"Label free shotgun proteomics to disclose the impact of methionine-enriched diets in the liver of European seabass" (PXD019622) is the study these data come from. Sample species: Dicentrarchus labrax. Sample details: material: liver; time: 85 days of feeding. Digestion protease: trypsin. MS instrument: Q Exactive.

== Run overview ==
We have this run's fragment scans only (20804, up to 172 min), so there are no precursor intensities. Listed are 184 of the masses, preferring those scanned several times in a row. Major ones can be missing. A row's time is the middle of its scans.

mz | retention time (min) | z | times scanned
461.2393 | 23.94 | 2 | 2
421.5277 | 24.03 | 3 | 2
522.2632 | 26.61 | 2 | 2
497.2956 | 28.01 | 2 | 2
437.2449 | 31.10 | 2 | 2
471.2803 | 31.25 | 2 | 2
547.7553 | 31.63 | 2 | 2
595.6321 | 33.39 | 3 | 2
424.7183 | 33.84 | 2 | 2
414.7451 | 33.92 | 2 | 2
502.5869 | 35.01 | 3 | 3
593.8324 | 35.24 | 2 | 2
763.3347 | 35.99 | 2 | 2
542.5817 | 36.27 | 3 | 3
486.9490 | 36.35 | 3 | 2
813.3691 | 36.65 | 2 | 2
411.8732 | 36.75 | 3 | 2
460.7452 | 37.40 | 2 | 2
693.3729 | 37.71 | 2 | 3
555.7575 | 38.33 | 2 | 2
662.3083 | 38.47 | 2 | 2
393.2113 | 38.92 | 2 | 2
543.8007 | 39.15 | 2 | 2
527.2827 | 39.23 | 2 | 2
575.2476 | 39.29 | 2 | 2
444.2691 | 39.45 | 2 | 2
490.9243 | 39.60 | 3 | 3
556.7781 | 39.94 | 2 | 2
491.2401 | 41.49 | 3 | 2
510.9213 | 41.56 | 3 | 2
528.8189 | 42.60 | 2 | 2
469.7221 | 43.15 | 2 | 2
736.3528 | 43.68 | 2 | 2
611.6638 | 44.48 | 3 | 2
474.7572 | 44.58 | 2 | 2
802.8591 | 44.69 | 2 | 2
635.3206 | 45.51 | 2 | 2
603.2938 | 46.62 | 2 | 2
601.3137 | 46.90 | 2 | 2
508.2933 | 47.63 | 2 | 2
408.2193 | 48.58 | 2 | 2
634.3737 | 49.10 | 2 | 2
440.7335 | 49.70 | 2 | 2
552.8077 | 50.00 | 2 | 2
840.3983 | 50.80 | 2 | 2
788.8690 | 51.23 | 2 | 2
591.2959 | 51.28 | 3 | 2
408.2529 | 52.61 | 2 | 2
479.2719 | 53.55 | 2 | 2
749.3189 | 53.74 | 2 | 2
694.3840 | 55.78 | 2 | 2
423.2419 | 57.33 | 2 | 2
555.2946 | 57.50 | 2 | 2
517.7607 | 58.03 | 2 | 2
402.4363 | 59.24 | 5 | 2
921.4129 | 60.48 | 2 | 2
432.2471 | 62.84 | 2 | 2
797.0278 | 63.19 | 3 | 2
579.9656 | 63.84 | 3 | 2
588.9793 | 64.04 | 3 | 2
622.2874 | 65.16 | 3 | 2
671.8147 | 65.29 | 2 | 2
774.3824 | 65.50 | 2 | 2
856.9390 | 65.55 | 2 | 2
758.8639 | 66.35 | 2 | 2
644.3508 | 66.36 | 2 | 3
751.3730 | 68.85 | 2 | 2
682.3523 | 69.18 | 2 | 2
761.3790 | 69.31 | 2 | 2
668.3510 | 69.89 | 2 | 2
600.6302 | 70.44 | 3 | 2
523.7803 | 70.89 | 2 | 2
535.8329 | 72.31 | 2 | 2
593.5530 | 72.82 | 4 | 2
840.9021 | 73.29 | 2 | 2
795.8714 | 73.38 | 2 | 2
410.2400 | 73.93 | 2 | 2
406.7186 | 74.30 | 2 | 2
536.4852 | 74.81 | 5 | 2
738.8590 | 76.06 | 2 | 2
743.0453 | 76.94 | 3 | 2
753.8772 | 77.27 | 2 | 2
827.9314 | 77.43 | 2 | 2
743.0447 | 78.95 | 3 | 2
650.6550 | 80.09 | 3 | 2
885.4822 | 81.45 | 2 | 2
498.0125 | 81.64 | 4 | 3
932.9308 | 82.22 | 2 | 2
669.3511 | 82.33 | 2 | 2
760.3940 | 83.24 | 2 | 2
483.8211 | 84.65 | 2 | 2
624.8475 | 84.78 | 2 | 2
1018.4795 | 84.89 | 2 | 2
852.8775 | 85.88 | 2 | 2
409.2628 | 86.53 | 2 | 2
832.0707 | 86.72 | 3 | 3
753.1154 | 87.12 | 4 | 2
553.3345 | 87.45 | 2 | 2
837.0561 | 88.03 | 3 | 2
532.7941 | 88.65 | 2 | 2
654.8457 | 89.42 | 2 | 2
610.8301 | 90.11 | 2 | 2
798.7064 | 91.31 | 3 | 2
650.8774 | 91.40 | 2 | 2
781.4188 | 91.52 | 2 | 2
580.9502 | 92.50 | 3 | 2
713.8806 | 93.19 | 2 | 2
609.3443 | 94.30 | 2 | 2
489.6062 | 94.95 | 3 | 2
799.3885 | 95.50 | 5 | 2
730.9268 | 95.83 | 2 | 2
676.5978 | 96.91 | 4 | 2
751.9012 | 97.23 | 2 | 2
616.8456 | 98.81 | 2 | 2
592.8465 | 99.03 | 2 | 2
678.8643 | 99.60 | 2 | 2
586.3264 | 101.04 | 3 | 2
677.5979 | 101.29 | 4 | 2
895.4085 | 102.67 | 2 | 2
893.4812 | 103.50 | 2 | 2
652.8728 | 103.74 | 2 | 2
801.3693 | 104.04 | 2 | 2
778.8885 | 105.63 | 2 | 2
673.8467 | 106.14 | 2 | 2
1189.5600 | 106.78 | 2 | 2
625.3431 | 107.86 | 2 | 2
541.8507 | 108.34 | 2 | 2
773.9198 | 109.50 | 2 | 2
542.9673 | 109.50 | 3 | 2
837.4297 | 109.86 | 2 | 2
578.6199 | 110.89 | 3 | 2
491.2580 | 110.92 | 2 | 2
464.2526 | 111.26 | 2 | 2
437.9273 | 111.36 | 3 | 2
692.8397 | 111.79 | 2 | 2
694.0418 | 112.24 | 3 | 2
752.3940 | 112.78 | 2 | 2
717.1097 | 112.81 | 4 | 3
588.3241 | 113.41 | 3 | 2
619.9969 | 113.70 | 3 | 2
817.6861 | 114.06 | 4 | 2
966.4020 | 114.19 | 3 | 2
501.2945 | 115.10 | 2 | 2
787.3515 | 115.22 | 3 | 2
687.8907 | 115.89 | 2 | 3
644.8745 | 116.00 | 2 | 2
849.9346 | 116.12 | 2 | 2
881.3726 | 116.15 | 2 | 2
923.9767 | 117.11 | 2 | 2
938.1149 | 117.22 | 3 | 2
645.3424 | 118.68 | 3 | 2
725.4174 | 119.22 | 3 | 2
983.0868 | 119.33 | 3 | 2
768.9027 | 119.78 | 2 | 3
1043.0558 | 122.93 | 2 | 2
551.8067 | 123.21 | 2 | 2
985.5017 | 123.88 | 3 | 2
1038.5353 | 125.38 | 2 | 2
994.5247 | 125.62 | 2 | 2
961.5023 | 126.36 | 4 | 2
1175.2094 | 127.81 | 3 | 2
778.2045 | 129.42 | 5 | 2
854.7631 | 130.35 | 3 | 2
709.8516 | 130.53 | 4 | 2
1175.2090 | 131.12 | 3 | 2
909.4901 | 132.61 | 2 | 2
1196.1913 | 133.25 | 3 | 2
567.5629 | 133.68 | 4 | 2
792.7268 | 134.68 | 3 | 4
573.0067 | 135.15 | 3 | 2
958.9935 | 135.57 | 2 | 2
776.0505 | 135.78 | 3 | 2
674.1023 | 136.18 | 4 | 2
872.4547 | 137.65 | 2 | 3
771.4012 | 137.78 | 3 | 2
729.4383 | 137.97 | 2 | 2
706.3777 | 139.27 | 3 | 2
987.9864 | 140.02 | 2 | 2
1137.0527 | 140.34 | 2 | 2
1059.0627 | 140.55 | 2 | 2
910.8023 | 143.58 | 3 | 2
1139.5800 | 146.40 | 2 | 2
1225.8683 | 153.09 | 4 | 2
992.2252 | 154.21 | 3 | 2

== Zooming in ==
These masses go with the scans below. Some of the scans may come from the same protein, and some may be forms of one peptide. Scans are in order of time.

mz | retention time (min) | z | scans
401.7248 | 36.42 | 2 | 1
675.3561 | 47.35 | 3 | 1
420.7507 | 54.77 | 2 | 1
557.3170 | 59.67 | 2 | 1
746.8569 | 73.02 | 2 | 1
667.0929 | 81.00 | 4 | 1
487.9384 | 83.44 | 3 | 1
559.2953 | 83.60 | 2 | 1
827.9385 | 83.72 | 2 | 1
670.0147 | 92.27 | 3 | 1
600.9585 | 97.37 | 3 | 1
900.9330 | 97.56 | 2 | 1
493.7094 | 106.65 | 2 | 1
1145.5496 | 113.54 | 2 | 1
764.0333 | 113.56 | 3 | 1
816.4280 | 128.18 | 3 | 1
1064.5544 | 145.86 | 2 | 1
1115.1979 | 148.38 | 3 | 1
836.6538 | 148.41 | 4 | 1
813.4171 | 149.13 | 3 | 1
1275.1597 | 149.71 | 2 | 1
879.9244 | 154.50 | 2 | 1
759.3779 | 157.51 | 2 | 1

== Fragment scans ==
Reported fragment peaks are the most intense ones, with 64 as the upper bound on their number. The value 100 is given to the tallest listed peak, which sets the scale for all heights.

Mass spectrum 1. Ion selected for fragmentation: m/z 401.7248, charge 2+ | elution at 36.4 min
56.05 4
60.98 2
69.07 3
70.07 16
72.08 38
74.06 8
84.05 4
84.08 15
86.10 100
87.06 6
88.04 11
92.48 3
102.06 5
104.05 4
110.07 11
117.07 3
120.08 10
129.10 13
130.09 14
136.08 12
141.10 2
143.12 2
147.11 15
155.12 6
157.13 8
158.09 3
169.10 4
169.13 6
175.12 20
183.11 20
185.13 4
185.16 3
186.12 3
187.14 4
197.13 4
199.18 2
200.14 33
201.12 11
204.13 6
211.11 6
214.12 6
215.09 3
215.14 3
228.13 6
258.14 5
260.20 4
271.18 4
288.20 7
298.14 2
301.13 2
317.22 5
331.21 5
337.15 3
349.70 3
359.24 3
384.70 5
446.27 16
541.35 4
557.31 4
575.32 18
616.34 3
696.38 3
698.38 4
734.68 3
Identified fragments: 175.12 y1 +R, 288.20 y2 +L, 359.24 y3 +A, 446.27 y4 +S, 575.32 y5 +E, 228.13 b2 +NL, 158.09 y1-NH3, 271.18 y2-NH3, 557.31 y5-H2O, 211.11 b2-NH3, 87.06 a1, 200.14 a2, 84.05 E-H2O immonium, 86.10 L/I immonium, 102.06 E immonium
Proposed peptide: NLESALR
Confidence: fairly confident
From: Dynein cytoplasmic 1 heavy chain 1 (A0A8P4FY27)

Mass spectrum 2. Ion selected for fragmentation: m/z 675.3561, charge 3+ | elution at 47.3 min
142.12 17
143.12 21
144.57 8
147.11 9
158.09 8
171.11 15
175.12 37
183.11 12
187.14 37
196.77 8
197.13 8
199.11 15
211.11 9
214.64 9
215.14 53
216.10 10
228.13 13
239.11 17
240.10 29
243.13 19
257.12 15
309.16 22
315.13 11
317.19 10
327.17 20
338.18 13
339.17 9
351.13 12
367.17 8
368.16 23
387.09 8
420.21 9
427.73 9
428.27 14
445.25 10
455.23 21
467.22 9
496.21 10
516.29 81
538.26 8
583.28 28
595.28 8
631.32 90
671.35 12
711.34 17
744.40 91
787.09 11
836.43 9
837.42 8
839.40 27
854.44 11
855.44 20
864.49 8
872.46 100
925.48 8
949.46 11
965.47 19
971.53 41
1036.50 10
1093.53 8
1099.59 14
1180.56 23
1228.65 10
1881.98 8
Identified fragments: 175.12 y1 +R, 317.19 y3 +AA, 445.25 y4 +Q, 516.29 y5 +A, 631.32 y6 +D, 744.40 y7 +L, 872.46 y8 +Q, 971.53 y9 +V, 1099.59 y10 +Q, 215.14 b2 +IT, 925.48 b8, 158.09 y1-NH3, 854.44 y8-H2O, 855.44 y8-NH3, 427.73 y8-H2O(2+), 197.13 b2-H2O, 1036.50 b9-NH3, 187.14 a2, 171.11 internal TP-CO, 199.11 internal TP, 228.13 internal QV, 257.12 internal QQ, 309.16 internal PTQ-H2O, 315.13 internal DAQ, 327.17 internal PTQ, 455.23 internal PTQQ, 583.28 internal PTQQQ, 711.34 internal PTQQQQ
Proposed peptide: ITPTQQQQQVQLDAQAAR
Confidence: confident
From: Toll interacting protein (tollip, A0A8P4KDU9)

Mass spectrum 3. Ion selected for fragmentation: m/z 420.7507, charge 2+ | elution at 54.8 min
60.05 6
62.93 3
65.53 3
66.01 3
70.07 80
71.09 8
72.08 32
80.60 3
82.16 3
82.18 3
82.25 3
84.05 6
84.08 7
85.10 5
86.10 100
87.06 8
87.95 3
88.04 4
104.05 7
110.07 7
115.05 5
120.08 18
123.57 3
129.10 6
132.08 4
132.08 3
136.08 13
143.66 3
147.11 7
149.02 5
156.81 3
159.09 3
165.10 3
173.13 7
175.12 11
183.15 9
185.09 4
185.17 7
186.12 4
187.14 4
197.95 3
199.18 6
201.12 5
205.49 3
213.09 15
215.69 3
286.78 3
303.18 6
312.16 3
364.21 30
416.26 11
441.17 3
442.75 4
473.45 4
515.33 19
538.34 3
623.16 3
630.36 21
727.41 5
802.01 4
Identified fragments: 175.12 y1 +R, 303.18 y2 +Q, 416.26 y3 +L, 515.33 y4 +V, 630.36 y5 +D, 727.41 y6 +P, 364.21 y6(2+), 183.15 a2, 185.09 internal PD-CO, 213.09 internal PD, 312.16 internal PDV, 70.07 P immonium, 72.08 V immonium, 84.05 Q-NH3 immonium, 86.10 L/I immonium, 88.04 D immonium
Proposed peptide: LPDVLQR
Confidence: confident
From: Bifunctional UDP-N-acetylglucosamine 2-epimerase/N-acetylmannosamine kinase (gne, A0A8C4E0Z5)

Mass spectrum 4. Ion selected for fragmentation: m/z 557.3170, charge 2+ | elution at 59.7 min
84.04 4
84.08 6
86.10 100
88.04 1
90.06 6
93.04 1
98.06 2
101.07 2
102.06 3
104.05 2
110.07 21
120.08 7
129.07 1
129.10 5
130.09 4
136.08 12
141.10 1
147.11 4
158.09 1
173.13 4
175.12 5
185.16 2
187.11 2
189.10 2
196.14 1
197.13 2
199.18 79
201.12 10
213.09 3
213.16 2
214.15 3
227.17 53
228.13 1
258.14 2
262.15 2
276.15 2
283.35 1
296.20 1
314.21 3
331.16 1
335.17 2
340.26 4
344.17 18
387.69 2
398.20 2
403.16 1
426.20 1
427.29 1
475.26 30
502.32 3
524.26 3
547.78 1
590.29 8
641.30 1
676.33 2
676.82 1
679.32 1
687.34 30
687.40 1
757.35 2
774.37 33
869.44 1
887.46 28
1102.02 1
Identified fragments: 175.12 y1 +R, 262.15 y2 +S, 475.26 y5 +GGV, 590.29 y6 +D, 687.34 y7 +P, 344.17 y7(2+), 774.37 y8 +S, 387.69 y8(2+), 887.46 y9 +I, 227.17 b2 +LI, 340.26 b3 +I, 427.29 b4 +S, 158.09 y1-NH3, 335.17 y7-H2O(2+), 757.35 y8-NH3, 869.44 y9-H2O, 199.18 a2, 173.13 internal IS-CO, 187.11 internal VS, 201.12 internal IS, 213.09 internal PD, 296.20 internal IIS-H2O, 314.21 internal IIS, 426.20 internal PDGGV, 86.10 L/I immonium, 88.04 D immonium
Proposed peptide: LIISPDGGVSR
Confidence: confident
From: Allantoate amidinohydrolase (allc, A0A8C4F4K5)

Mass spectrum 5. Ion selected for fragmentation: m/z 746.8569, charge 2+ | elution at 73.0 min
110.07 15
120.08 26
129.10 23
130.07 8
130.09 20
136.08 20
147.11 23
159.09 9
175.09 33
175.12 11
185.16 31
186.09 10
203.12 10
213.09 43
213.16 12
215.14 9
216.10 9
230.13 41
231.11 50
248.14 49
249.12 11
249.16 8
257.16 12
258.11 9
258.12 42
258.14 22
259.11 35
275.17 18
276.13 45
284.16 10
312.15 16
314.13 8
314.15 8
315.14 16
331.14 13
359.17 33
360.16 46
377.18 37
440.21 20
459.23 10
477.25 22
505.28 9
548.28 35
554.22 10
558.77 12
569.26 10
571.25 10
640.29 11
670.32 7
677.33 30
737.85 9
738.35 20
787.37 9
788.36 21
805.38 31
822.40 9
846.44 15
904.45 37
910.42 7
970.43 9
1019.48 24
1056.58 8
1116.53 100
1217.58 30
Identified fragments: no assignments
Proposed peptide: not identified

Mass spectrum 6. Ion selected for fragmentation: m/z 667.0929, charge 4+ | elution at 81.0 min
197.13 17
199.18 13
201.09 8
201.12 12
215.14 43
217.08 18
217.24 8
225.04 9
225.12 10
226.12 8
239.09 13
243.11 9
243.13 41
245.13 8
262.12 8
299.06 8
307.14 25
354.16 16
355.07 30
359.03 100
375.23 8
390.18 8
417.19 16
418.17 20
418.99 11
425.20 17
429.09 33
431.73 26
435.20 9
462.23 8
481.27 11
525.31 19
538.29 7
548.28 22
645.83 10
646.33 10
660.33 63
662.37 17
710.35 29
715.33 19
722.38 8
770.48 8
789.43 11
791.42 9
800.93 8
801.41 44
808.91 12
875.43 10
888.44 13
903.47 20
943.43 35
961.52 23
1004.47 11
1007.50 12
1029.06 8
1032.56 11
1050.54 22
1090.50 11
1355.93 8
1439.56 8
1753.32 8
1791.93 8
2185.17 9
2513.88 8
Identified fragments: 307.14 y2 +C[Carbamidomethyl]K, 435.20 y3 +Q, 548.28 y4 +L, 789.43 y6 +QL, 903.47 y7 +N, 1050.54 y8 +F, 525.31 b5, 662.37 b6 +H, 791.42 b7 +E, 431.73 b8(2+) +A, 961.52 b9 +V, 481.27 b9(2+), 1032.56 b10 +A, 645.83 b13(2+) +SGN, 710.35 b14(2+) +E, 417.19 y3-H2O, 418.17 y3-NH3, 390.18 internal FNQ, 646.33 b13(2+) isotope
Proposed peptide: GRTPLHEAVASGNEPVFNQLLQC[Carbamidomethyl]K
Confidence: confident
From: Ankyrin repeat and FYVE domain containing 1 (ankfy1, A0A8C4E7S8)

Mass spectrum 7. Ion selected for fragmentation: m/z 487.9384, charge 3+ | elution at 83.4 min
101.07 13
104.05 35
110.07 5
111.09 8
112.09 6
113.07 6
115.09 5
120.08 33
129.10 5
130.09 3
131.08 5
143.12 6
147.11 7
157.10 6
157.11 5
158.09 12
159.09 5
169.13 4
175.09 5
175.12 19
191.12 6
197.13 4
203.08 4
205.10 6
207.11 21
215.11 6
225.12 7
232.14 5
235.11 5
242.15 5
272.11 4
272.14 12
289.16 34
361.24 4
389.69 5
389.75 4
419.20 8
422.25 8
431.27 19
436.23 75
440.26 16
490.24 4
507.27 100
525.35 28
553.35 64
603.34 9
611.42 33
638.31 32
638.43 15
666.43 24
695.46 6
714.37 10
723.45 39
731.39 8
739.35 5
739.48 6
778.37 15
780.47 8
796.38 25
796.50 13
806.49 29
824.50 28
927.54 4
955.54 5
Identified fragments: 175.12 y1 +R, 232.14 y2 +G, 289.16 y3 +G, 436.23 y4 +F, 507.27 y5 +A, 638.31 y6 +M, 739.35 y7 +T, 796.38 y8 +G, 440.26 b4, 553.35 b5 +L, 666.43 b6 +L, 723.45 b7 +G, 824.50 b8 +T, 955.54 b9 +M, 157.11 y1-H2O, 158.09 y1-NH3, 215.11 y2-NH3, 272.14 y3-NH3, 419.20 y4-NH3, 490.24 y5-NH3, 778.37 y8-H2O, 389.69 y8-H2O(2+), 422.25 b4-H2O, 806.49 b8-H2O, 525.35 a5, 638.43 a6, 695.46 a7, 796.50 a8, 927.54 a9, 169.13 internal PV-CO, 175.09 internal MA-CO, 197.13 internal PV, 203.08 internal MA, 104.05 M immonium, 112.09 R-NH3 immonium, 120.08 F immonium
Proposed peptide: RPVSLLGTMAFGGR
Confidence: confident
From: Aldo-keto reductase family 7, member A3 (aflatoxin aldehyde reductase) (akr7a3, A0A8P4GHN6)

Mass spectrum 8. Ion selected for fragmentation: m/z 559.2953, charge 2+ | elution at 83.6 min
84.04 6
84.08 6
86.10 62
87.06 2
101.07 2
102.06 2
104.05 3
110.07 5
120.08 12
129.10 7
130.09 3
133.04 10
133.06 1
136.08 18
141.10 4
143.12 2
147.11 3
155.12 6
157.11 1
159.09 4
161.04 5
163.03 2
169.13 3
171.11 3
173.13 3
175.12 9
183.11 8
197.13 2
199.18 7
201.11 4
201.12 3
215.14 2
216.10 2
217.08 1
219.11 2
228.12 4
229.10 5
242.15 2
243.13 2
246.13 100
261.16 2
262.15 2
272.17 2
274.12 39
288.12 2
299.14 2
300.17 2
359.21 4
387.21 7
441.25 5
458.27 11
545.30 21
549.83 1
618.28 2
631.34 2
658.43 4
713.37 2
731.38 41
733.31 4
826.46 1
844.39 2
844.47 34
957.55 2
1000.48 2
Identified fragments: 175.12 y1 +R, 262.15 y2 +S, 458.27 y4 +PV, 545.30 y5 +S, 731.38 y6 +W, 844.47 y7 +I, 957.55 y8 +I, 274.12 b2 +C[Carbamidomethyl]I, 387.21 b3 +I, 157.11 y1-H2O, 441.25 y4-NH3, 713.37 y6-H2O, 826.46 y7-H2O, 133.04 a1, 246.13 a2, 359.21 a3, 169.13 internal PV-CO, 197.13 internal PV, 272.17 internal IW-CO, 300.17 internal IW, 86.10 L/I immonium, 159.09 W immonium
Proposed peptide: C[Carbamidomethyl]IIWSPVSR
Confidence: confident
From: Glutathione peroxidase (GPX, E6ZG62)

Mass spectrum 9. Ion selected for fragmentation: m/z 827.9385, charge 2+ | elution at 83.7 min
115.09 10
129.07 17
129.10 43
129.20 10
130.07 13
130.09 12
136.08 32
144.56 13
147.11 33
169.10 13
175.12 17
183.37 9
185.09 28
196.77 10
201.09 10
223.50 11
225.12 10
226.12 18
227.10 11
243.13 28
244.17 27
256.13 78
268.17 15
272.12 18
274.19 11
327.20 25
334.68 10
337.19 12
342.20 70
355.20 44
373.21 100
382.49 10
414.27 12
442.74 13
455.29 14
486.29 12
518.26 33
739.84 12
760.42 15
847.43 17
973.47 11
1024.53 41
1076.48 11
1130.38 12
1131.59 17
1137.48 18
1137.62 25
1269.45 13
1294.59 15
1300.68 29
Identified fragments: 147.11 y1 +K, 244.17 y2 +P, 414.27 y4 +GL, 760.42 y8, 1024.53 y10 +YT, 1137.62 y11 +I, 1300.68 y12 +Y, 185.09 b2 +SP, 256.13 b3 +A, 355.20 b4 +V, 518.26 b5 +Y, 129.10 y1-H2O, 130.09 y1-NH3, 337.19 b4-H2O, 327.20 a4, 268.17 internal PAV, 373.21 internal TTGL, 136.08 Y immonium
Proposed peptide: SPAVYIYTSGTTGLPK
Confidence: confident
From: a variant or close relative of long-chain-fatty-acid--CoA ligase (zgc:101540, A0A8C4EJM4)

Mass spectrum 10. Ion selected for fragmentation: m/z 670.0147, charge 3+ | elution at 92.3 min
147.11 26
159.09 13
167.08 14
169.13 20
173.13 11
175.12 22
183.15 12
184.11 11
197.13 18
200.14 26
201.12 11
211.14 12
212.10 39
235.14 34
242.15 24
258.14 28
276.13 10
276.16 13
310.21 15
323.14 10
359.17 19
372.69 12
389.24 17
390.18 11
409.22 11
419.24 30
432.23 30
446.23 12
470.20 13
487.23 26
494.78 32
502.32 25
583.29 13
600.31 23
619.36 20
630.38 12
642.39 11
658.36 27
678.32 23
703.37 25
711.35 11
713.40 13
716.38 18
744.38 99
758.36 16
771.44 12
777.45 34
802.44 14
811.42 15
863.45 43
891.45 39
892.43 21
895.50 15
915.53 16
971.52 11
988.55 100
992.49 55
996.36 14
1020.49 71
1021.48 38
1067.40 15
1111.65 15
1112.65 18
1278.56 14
Identified fragments: 147.11 y1 +K, 276.16 y2 +E, 389.24 y3 +L, 502.32 y4 +L, 630.38 y5 +Q, 777.45 y6 +F, 988.55 y8 +PN, 494.78 y8(2+), 419.24 b3 +YVR, 744.38 b7, 372.69 b7(2+), 891.45 b8 +F, 446.23 b8(2+), 1020.49 b9 +E, 258.14 y2-H2O, 971.52 y8-NH3, 235.14 a2, 716.38 a7, 863.45 a8, 992.49 a9, 184.11 internal PN-CO, 212.10 internal PN, 242.15 internal QL, 276.13 internal FQ, 359.17 internal PNF, 390.18 internal NFQ, 487.23 internal PNFQ, 600.31 internal PNFQL, 713.40 internal PNFQLL
Proposed peptide: YVRPGNGFEPNFQLLEK
Confidence: confident
From: Glutathione peroxidase (GPX, E6ZG62)

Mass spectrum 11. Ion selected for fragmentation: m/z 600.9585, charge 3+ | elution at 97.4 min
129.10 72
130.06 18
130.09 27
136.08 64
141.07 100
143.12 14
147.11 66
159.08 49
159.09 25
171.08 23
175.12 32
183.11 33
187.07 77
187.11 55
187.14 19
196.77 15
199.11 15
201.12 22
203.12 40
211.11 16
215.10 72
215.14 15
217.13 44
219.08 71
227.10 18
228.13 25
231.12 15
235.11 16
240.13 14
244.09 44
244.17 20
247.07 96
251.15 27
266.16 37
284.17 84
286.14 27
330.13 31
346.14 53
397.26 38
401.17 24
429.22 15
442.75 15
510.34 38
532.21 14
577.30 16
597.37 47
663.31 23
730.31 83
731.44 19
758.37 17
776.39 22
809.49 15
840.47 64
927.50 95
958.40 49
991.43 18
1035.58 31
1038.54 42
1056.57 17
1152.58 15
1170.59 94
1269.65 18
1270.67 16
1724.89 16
Identified fragments: 147.11 y1 +K, 284.17 y2 +H, 397.26 y3 +L, 510.34 y4 +L, 597.37 y5 +S, 840.47 y7 +GW, 927.50 y8 +S, 1170.59 y10 +DQ, 1269.65 y11 +V, 758.37 y13(2+) +DM, 187.07 b2 +AD, 286.14 b3 +V, 401.17 b4 +D, 532.21 b5 +M, 129.10 y1-H2O, 130.09 y1-NH3, 266.16 y2-H2O, 1038.54 y9-NH3, 1152.58 y10-H2O, 159.08 a2, 330.13 internal DVD, 346.14 internal VDM, 159.09 W immonium
Proposed peptide: ADVDMVDQSGWSLLHK
Confidence: confident
From: Ankyrin repeat and FYVE domain containing 1 (ankfy1, A0A8C4E7S8)

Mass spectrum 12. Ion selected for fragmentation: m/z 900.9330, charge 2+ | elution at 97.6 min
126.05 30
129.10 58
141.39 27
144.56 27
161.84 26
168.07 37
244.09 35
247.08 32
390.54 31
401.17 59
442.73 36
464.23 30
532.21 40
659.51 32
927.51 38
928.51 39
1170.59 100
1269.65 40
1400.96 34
The same neutral mass as scan 11, in a different charge state and at about the same time. Recurring here: scan 11's b4, b5, y8, y10 and y11.
Identified fragments: 927.51 y8, 1170.59 y10 +DQ, 1269.65 y11 +V, 401.17 b4, 532.21 b5 +M, 129.10 y1-H2O, 928.51 y8 isotope
Proposed peptide: ADVDMVDQSGWSLLHK
Confidence: fairly confident
From: Ankyrin repeat and FYVE domain containing 1 (ankfy1, A0A8C4E7S8)

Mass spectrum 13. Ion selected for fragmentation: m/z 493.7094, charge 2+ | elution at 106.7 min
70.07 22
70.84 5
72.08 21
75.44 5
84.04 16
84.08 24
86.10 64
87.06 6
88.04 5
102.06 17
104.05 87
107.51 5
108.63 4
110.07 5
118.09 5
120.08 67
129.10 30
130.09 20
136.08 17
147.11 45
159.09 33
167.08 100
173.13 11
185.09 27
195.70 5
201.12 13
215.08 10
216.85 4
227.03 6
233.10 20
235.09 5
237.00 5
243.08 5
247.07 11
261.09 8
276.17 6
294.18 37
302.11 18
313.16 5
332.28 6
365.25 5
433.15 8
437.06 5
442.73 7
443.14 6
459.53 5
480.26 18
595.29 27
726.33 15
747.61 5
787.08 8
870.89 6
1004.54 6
Identified fragments: 147.11 y1 +K, 294.18 y2 +F, 480.26 y3 +W, 595.29 y4 +D, 726.33 y5 +M, 261.09 b2 +EM, 129.10 y1-H2O, 130.09 y1-NH3, 276.17 y2-H2O, 243.08 b2-H2O, 102.06 a1, 233.10 a2, 247.07 internal MD, 302.11 internal DW, 433.15 internal MDW, 84.04 E-H2O immonium, 84.08 K-NH3 immonium, 88.04 D immonium, 104.05 M immonium, 120.08 F immonium, 159.09 W immonium
Proposed peptide: EMMDWFK
Confidence: confident
From: Serine/threonine-protein phosphatase (ppp5c, A0A8C4EX01)

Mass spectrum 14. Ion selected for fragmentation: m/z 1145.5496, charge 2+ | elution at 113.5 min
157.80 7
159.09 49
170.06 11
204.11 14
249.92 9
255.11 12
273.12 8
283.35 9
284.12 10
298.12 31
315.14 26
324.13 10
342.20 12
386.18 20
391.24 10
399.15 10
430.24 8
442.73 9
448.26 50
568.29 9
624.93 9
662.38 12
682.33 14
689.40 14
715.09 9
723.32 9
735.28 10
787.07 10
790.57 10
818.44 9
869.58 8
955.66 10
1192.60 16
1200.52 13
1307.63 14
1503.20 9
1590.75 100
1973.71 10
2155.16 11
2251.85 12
Identified fragments: 391.24 y3 +MLK, 689.40 y6 +NAI, 818.44 y7 +E, 1192.60 y10 +LC[Carbamidomethyl]T, 1307.63 y11 +D, 1590.75 y14 +PAD, 315.14 b2 +WQ, 386.18 b3 +A, 298.12 b2-NH3, 682.33 b6-H2O, 255.11 internal ANS-H2O, 273.12 internal ANS, 284.12 internal PAD, 399.15 internal PADD, 159.09 W immonium
Proposed peptide: WQANSLPADDLC[Carbamidomethyl]TENAIMLK
Confidence: fairly confident
From: Dynein cytoplasmic 1 heavy chain 1 (A0A8P4FY27)

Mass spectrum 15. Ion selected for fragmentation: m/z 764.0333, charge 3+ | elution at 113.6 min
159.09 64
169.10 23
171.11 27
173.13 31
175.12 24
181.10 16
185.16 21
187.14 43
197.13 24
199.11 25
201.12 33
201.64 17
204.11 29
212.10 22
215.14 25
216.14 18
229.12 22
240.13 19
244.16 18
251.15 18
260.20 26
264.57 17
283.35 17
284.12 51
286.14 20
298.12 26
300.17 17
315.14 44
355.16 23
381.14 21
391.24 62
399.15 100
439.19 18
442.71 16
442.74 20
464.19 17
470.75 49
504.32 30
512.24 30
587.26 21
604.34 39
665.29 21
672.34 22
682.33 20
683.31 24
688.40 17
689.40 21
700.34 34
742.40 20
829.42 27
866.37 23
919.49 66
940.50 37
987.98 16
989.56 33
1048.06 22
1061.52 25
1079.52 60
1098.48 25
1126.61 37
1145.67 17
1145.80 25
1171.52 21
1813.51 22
Same neutral mass as scan 14, in a different charge state and at about the same time. Recurring here: that scan's b2, y3 and y6.
Identified fragments: 260.20 y2 +LK, 391.24 y3 +M, 504.32 y4 +I, 689.40 y6 +NA, 919.49 y8 +TE, 1079.52 y9 +C[Carbamidomethyl], 315.14 b2 +WQ, 587.26 b5 +ANS, 700.34 b6 +L, 1098.48 b10, 1061.52 y9-H2O, 298.12 b2-NH3, 682.33 b6-H2O, 683.31 b6-NH3, 672.34 a6, 284.12 internal PAD, 399.15 internal PADD, 512.24 internal PADDL, 159.09 W immonium
Proposed peptide: WQANSLPADDLC[Carbamidomethyl]TENAIMLK
Confidence: confident
From: Dynein cytoplasmic 1 heavy chain 1 (A0A8P4FY27)

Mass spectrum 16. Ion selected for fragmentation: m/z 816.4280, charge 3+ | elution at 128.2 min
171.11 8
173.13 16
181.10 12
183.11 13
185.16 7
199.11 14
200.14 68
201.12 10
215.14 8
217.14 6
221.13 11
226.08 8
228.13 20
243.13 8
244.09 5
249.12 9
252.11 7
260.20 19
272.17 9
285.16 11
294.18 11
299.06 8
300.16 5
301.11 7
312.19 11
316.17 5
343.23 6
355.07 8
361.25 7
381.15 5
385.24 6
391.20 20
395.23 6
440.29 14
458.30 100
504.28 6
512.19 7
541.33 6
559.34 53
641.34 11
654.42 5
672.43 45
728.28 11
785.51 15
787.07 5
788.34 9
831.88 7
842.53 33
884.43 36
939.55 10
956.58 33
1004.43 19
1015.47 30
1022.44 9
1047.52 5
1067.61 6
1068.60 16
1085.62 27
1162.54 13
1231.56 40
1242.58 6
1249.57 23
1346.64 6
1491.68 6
Identified fragments: no assignments
Proposed peptide: unidentified

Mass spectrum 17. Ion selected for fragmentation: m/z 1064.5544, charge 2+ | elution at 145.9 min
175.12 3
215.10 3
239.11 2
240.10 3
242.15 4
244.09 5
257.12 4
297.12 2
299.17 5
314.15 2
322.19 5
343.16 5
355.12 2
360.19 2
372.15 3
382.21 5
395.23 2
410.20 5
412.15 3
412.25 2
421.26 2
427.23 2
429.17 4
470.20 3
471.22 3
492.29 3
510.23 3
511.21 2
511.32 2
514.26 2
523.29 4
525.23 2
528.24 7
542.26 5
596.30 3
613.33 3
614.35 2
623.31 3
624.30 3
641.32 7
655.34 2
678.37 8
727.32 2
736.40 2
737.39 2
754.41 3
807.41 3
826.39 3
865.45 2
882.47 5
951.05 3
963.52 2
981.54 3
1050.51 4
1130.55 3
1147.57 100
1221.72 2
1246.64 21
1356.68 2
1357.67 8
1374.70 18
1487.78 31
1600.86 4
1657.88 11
Identified fragments: 175.12 y1 +R, 322.19 y2 +F, 421.26 y3 +V, 492.29 y4 +A, 678.37 y5 +W, 807.41 y6 +E, 1050.51 y8 +GW, 1147.57 y9 +P, 1246.64 y10 +V, 1374.70 y11 +Q, 1487.78 y12 +L, 1600.86 y13 +I, 1657.88 y14 +G, 215.10 b2 +VD, 343.16 b3 +Q, 471.22 b4 +Q, 528.24 b5 +G, 641.32 b6 +I, 754.41 b7 +L, 882.47 b8 +Q, 981.54 b9 +V, 1130.55 y9-NH3, 1356.68 y11-H2O, 1357.67 y11-NH3, 510.23 b5-H2O, 511.21 b5-NH3, 623.31 b6-H2O, 624.30 b6-NH3, 736.40 b7-H2O, 865.45 b8-NH3, 963.52 b9-H2O, 613.33 a6, 242.15 internal LQ, 244.09 internal DQ, 257.12 internal QQ, 299.17 internal QGI, 314.15 internal QQG, 372.15 internal DQQ, 382.21 internal QVPG, 412.25 internal QGIL, 427.23 internal QQGI, 429.17 internal DQQG, 470.20 internal PGWE, 727.32 internal PGWEWA
Proposed peptide: VDQQGILQVPGWEWAVFR
Confidence: confident
From: Allantoate amidinohydrolase (allc, A0A8C4F4K5)

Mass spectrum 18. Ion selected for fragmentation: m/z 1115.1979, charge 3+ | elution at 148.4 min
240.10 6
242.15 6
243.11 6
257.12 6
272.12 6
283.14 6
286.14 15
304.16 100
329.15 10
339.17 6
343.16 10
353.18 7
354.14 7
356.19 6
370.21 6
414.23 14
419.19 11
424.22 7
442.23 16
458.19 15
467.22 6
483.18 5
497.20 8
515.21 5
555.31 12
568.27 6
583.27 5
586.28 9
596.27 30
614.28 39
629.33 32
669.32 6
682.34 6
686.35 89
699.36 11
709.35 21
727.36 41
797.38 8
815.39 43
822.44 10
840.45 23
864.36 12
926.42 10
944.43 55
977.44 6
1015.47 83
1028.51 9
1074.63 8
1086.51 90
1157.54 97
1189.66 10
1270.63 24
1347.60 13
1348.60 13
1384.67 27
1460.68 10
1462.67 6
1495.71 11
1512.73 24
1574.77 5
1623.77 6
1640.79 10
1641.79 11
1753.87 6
Identified fragments: 304.16 y2 +ER, 419.19 y3 +D, 629.33 y5 +PL, 686.35 y6 +G, 815.39 y7 +E, 944.43 y8 +E, 1015.47 y9 +A, 1086.51 y10 +A, 1157.54 y11 +A, 1270.63 y12 +L, 1384.67 y13 +N, 1512.73 y14 +Q, 1640.79 y15 +Q, 1753.87 y16 +L, 286.14 b3 +GDL, 343.16 b4 +G, 458.19 b5 +D, 515.21 b6 +G, 614.28 b7 +V, 727.36 b8 +I, 840.45 b9 +I, 1028.51 b11 +GM, 669.32 y6-NH3, 797.38 y7-H2O, 926.42 y8-H2O, 1495.71 y14-NH3, 1623.77 y15-NH3, 497.20 b6-H2O, 596.27 b7-H2O, 709.35 b8-H2O, 822.44 b9-H2O, 586.28 a7, 699.36 a8, 242.15 internal QL, 243.11 internal QN, 257.12 internal QQ, 272.12 internal DGV, 329.15 internal GDGV, 356.19 internal QNL, 370.21 internal QLQ, 1641.79 y15 isotope
Proposed peptide: GDLGDGVIIGMSSMEQLQQNLAAAEEGPLDER
Confidence: confident
From: Aldo-keto reductase family 7, member A3 (aflatoxin aldehyde reductase) (akr7a3, A0A8P4GHN6)

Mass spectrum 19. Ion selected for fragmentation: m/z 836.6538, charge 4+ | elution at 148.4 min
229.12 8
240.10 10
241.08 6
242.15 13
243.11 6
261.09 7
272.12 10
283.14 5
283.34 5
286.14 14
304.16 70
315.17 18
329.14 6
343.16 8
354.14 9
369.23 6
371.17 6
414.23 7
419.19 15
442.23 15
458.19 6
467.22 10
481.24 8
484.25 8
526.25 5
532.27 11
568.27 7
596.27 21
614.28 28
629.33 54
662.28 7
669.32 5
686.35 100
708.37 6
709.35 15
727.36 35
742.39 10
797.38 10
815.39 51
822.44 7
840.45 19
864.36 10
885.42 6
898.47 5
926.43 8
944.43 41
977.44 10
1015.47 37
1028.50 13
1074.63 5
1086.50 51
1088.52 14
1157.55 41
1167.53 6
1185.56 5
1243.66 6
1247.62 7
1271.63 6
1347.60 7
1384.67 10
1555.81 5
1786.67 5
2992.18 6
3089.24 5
The same neutral mass as scan 18, at another charge and at about the same time. Recurring here: scan 18's y5, y6, y7, y8, y9, y10, y11 and y13.
Identified fragments: 304.16 y2 +ER, 419.19 y3 +D, 532.27 y4 +L, 629.33 y5 +P, 315.17 y5(2+), 686.35 y6 +G, 815.39 y7 +E, 944.43 y8 +E, 1015.47 y9 +A, 1086.50 y10 +A, 1157.55 y11 +A, 1384.67 y13 +NL, 286.14 b3 +GDL, 343.16 b4 +G, 458.19 b5 +D, 614.28 b7 +GV, 727.36 b8 +I, 840.45 b9 +I, 1028.50 b11 +GM, 669.32 y6-NH3, 797.38 y7-H2O, 926.43 y8-H2O, 596.27 b7-H2O, 709.35 b8-H2O, 822.44 b9-H2O, 229.12 internal DL, 242.15 internal QL, 243.11 internal QN, 261.09 internal ME, 272.12 internal DGV, 329.14 internal GDGV, 371.17 internal QQN, 484.25 internal LQQN
Proposed peptide: GDLGDGVIIGMSSMEQLQQNLAAAEEGPLDER
Confidence: confident
From: Aldo-keto reductase family 7, member A3 (aflatoxin aldehyde reductase) (akr7a3, A0A8P4GHN6)

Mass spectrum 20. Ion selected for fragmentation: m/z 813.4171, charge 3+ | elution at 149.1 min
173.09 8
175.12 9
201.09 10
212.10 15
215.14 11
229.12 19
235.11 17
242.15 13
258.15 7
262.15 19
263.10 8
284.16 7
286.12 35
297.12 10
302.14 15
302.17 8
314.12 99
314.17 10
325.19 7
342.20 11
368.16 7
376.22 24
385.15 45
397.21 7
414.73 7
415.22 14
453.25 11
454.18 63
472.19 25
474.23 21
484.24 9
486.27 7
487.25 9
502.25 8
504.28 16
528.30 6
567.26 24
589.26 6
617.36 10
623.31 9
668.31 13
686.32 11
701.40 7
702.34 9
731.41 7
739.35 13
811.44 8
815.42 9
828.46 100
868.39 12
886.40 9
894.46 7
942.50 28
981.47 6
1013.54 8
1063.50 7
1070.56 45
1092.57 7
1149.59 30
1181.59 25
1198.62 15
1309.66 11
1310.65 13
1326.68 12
Identified fragments: 376.22 y3 +TQK, 504.28 y4 +Q, 617.36 y5 +L, 731.41 y6 +N, 828.46 y7 +P, 414.73 y7(2+), 942.50 y8 +N, 1013.54 y9 +A, 1070.56 y10 +G, 1198.62 y11 +Q, 1326.68 y12 +Q, 314.12 b3 +C[Pyro-carbamidomethyl]GL, 385.15 b4 +A, 472.19 b5 +S, 686.32 b7 +LT, 886.40 b9 +AE, 258.15 y2-NH3, 486.27 y4-H2O, 487.25 y4-NH3, 811.44 y7-NH3, 1181.59 y11-NH3, 1309.66 y12-NH3, 454.18 b5-H2O, 567.26 b6-H2O, 668.31 b7-H2O, 739.35 b8-H2O, 868.39 b9-H2O, 981.47 b10-H2O, 286.12 a3, 173.09 internal TA, 201.09 internal AE, 212.10 internal NP, 215.14 internal LT, 242.15 internal LQ, 284.16 internal SLT-H2O, 302.14 internal TAE, 302.17 internal SLT, 314.17 internal AEL, 325.19 internal PNL, 415.22 internal LTAE, 453.25 internal PNLQ, 1310.65 y12-NH3 isotope
Proposed peptide: C[Pyro-carbamidomethyl]GLASLTAELLQQGANPNLQTQK
Confidence: leaning
From: Ankyrin repeat and FYVE domain containing 1 (ankfy1, A0A8C4E7S8), if the peptide is right

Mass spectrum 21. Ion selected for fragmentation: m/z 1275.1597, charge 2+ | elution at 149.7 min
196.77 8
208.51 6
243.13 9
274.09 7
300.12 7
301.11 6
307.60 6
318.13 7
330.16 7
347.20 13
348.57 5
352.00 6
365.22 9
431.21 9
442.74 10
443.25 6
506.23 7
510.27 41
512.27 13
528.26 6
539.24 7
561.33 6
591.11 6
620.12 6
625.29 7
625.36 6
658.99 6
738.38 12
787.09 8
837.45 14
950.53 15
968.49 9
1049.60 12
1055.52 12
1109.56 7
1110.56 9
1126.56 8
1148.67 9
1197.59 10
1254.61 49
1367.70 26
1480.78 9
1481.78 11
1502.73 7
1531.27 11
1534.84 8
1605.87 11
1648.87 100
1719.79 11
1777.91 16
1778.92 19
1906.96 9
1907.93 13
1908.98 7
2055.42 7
Identified fragments: 347.20 y3 +ATR, 510.27 y4 +Y, 625.29 y5 +D, 738.38 y6 +L, 837.45 y7 +V, 968.49 y8 +M, 1055.52 y9 +S, 1126.56 y10 +A, 1197.59 y11 +A, 1254.61 y12 +G, 1367.70 y13 +L, 1480.78 y14 +L, 1648.87 y16 +PA, 1777.91 y17 +E, 1906.96 y18 +E, 1109.56 y21-H2O(2+), 512.27 b5-H2O, 625.36 b6-H2O, 243.13 internal EL, 300.12 internal TSE-H2O, 318.13 internal TSE, 330.16 internal SEL, 431.21 internal LTSE, 1481.78 y14 isotope, 1778.92 y17 isotope
Proposed peptide: VLTSELEEPALLGAASMVLDYATR
Confidence: confident
From: Bifunctional UDP-N-acetylglucosamine 2-epimerase/N-acetylmannosamine kinase (gne, A0A8C4E0Z5)

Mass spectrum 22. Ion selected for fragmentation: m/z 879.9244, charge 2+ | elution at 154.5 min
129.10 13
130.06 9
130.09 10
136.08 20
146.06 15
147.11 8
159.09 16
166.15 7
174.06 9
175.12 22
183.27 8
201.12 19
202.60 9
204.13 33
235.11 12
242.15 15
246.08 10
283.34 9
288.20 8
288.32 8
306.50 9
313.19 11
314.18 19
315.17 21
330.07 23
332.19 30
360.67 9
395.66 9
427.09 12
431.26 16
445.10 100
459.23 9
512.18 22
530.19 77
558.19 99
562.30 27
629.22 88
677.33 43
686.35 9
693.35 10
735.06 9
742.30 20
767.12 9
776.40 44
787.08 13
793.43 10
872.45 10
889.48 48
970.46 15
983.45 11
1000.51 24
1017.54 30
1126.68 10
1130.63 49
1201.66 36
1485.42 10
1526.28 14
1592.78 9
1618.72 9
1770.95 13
Identified fragments: 147.11 y1 +K, 204.13 y2 +G, 332.19 y3 +Q, 431.26 y4 +V, 562.30 y5 +M, 677.33 y6 +D, 776.40 y7 +V, 889.48 y8 +I, 1017.54 y9 +Q, 1130.63 y10 +L, 1201.66 y11 +A, 330.07 b3 +C[Pyro-carbamidomethyl]GE, 445.10 b4 +D, 558.19 b5 +I, 629.22 b6 +A, 742.30 b7 +L, 983.45 b9 +QI, 129.10 y1-H2O, 130.09 y1-NH3, 314.18 y3-H2O, 315.17 y3-NH3, 872.45 y8-NH3, 1000.51 y9-NH3, 427.09 b4-H2O, 530.19 a5, 242.15 internal LQ, 313.19 internal ALQ, 459.23 internal IVDM
Proposed peptide: C[Pyro-carbamidomethyl]GEDIALQIVDMVQGK
Confidence: leaning
From: D-3-phosphoglycerate dehydrogenase (A0A8C4IME7), if the peptide is right

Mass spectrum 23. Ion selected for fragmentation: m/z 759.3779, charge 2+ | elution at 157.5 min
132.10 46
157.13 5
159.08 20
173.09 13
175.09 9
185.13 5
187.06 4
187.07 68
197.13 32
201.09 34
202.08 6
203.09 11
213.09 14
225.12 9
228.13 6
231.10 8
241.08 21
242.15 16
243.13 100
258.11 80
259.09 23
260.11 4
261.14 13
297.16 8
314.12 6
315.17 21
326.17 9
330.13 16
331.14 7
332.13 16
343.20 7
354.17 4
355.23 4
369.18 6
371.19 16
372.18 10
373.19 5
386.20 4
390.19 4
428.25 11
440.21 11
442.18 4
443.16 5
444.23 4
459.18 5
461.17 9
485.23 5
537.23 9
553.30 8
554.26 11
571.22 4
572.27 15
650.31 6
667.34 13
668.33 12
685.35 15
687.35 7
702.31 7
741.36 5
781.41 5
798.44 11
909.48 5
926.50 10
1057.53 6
Identified fragments: 132.10 y1 +L, 261.14 y2 +E, 390.19 y3 +E, 187.07 b2 +DA, 258.11 b3 +A, 371.19 b4 +I, 485.23 b5 +N, 572.27 b6 +S, 685.35 b7 +L, 798.44 b8 +L, 926.50 b9 +Q, 1057.53 b10 +M, 243.13 y2-H2O, 372.18 y3-H2O, 702.31 y6-H2O, 554.26 b6-H2O, 667.34 b7-H2O, 668.33 b7-NH3, 781.41 b8-NH3, 909.48 b9-NH3, 159.08 a2, 343.20 a4, 157.13 internal AI-CO, 173.09 internal AE-CO, 175.09 internal MA-CO, 185.13 internal AI, 201.09 internal AE, 202.08 internal NS, 203.09 internal MA, 228.13 internal IN, 231.10 internal EE-CO, 241.08 internal EE-H2O, 242.15 internal LQ, 259.09 internal EE, 260.11 internal QM, 297.16 internal INS-H2O, 314.12 internal MAE-H2O, 315.17 internal INS, 330.13 internal AEE, 331.14 internal QMA, 332.13 internal MAE, 355.23 internal LLQ, 373.19 internal LQM, 386.20 internal AINS, 428.25 internal INSL, 444.23 internal LQMA, 461.17 internal MAEE
Proposed peptide: DAAINSLLQMAEEL
Confidence: confident
From: Toll interacting protein (tollip, A0A8P4KDU9)

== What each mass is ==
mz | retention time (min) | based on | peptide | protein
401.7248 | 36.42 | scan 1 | NLESALR | Dynein cytoplasmic 1 heavy chain 1 (A0A8P4FY27)
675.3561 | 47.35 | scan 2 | ITPTQQQQQVQLDAQAAR | tollip
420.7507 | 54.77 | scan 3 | LPDVLQR | gne
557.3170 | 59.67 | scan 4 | LIISPDGGVSR | allc
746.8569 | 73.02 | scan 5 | unlabelled | -
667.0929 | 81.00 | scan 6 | GRTPLHEAVASGNEPVFNQLLQC[Carbamidomethyl]K | ankfy1
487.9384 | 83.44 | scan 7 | RPVSLLGTMAFGGR | akr7a3
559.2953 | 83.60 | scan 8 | C[Carbamidomethyl]IIWSPVSR | GPX
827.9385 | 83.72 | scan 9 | SPAVYIYTSGTTGLPK | a variant or close relative of long-chain-fatty-acid--CoA ligase (A0A8C4EJM4)
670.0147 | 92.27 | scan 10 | YVRPGNGFEPNFQLLEK | GPX
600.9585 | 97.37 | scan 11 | ADVDMVDQSGWSLLHK | ankfy1
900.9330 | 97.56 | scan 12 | ADVDMVDQSGWSLLHK | ankfy1
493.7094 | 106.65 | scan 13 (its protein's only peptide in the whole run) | EMMDWFK | ppp5c (rests on one peptide)
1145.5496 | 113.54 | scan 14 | WQANSLPADDLC[Carbamidomethyl]TENAIMLK | Dynein cytoplasmic 1 heavy chain 1 (A0A8P4FY27)
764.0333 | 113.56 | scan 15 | WQANSLPADDLC[Carbamidomethyl]TENAIMLK | Dynein cytoplasmic 1 heavy chain 1 (A0A8P4FY27)
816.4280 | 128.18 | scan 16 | unlabelled | -
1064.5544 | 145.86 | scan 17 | VDQQGILQVPGWEWAVFR | allc
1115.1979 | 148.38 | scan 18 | GDLGDGVIIGMSSMEQLQQNLAAAEEGPLDER | akr7a3
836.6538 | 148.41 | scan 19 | GDLGDGVIIGMSSMEQLQQNLAAAEEGPLDER | akr7a3
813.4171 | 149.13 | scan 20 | C[Pyro-carbamidomethyl]GLASLTAELLQQGANPNLQTQK (uncertain) | ankfy1, if the peptide is right
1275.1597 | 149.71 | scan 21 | VLTSELEEPALLGAASMVLDYATR | gne
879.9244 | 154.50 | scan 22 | C[Pyro-carbamidomethyl]GEDIALQIVDMVQGK (uncertain) | D-3-phosphoglycerate dehydrogenase (A0A8C4IME7), if the peptide is right
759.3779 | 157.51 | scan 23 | DAAINSLLQMAEEL | tollip

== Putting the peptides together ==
- Scans 1, 14 and 15: 2 peptides of Dynein cytoplasmic 1 heavy chain 1 (A0A8P4FY27). These scans cover residues 501-520 and 561-567 of its 677 residues.
- Scans 2 and 23: 2 peptides of Toll interacting protein (tollip, A0A8P4KDU9). These scans cover residues 21-38 and 259-272 of its 272 residues.
- Scans 3 and 21: 2 peptides of Bifunctional UDP-N-acetylglucosamine 2-epimerase/N-acetylmannosamine kinase (gne, A0A8C4E0Z5). These scans cover residues 127-133 and 729-752 of its 755 residues.
- Scans 4 and 17: 2 peptides of Allantoate amidinohydrolase (allc, A0A8C4F4K5). These scans cover residues 258-275 and 358-368 of its 400 residues.
- Scans 6, 11 and 12: 2 peptides of Ankyrin repeat and FYVE domain containing 1 (ankfy1, A0A8C4E7S8). These scans cover residues 283-298 and 370-393 of its 1164 residues. Scan 20 may belong here too.
- Scans 7, 18 and 19: 2 peptides of Aldo-keto reductase family 7, member A3 (aflatoxin aldehyde reductase) (akr7a3, A0A8P4GHN6). These scans cover residues 41-54 and 306-337 of its 358 residues.
- Scans 8 and 10: 2 peptides of Glutathione peroxidase (GPX, E6ZG62). These scans cover residues 40-56 and 91-99 of its 142 residues.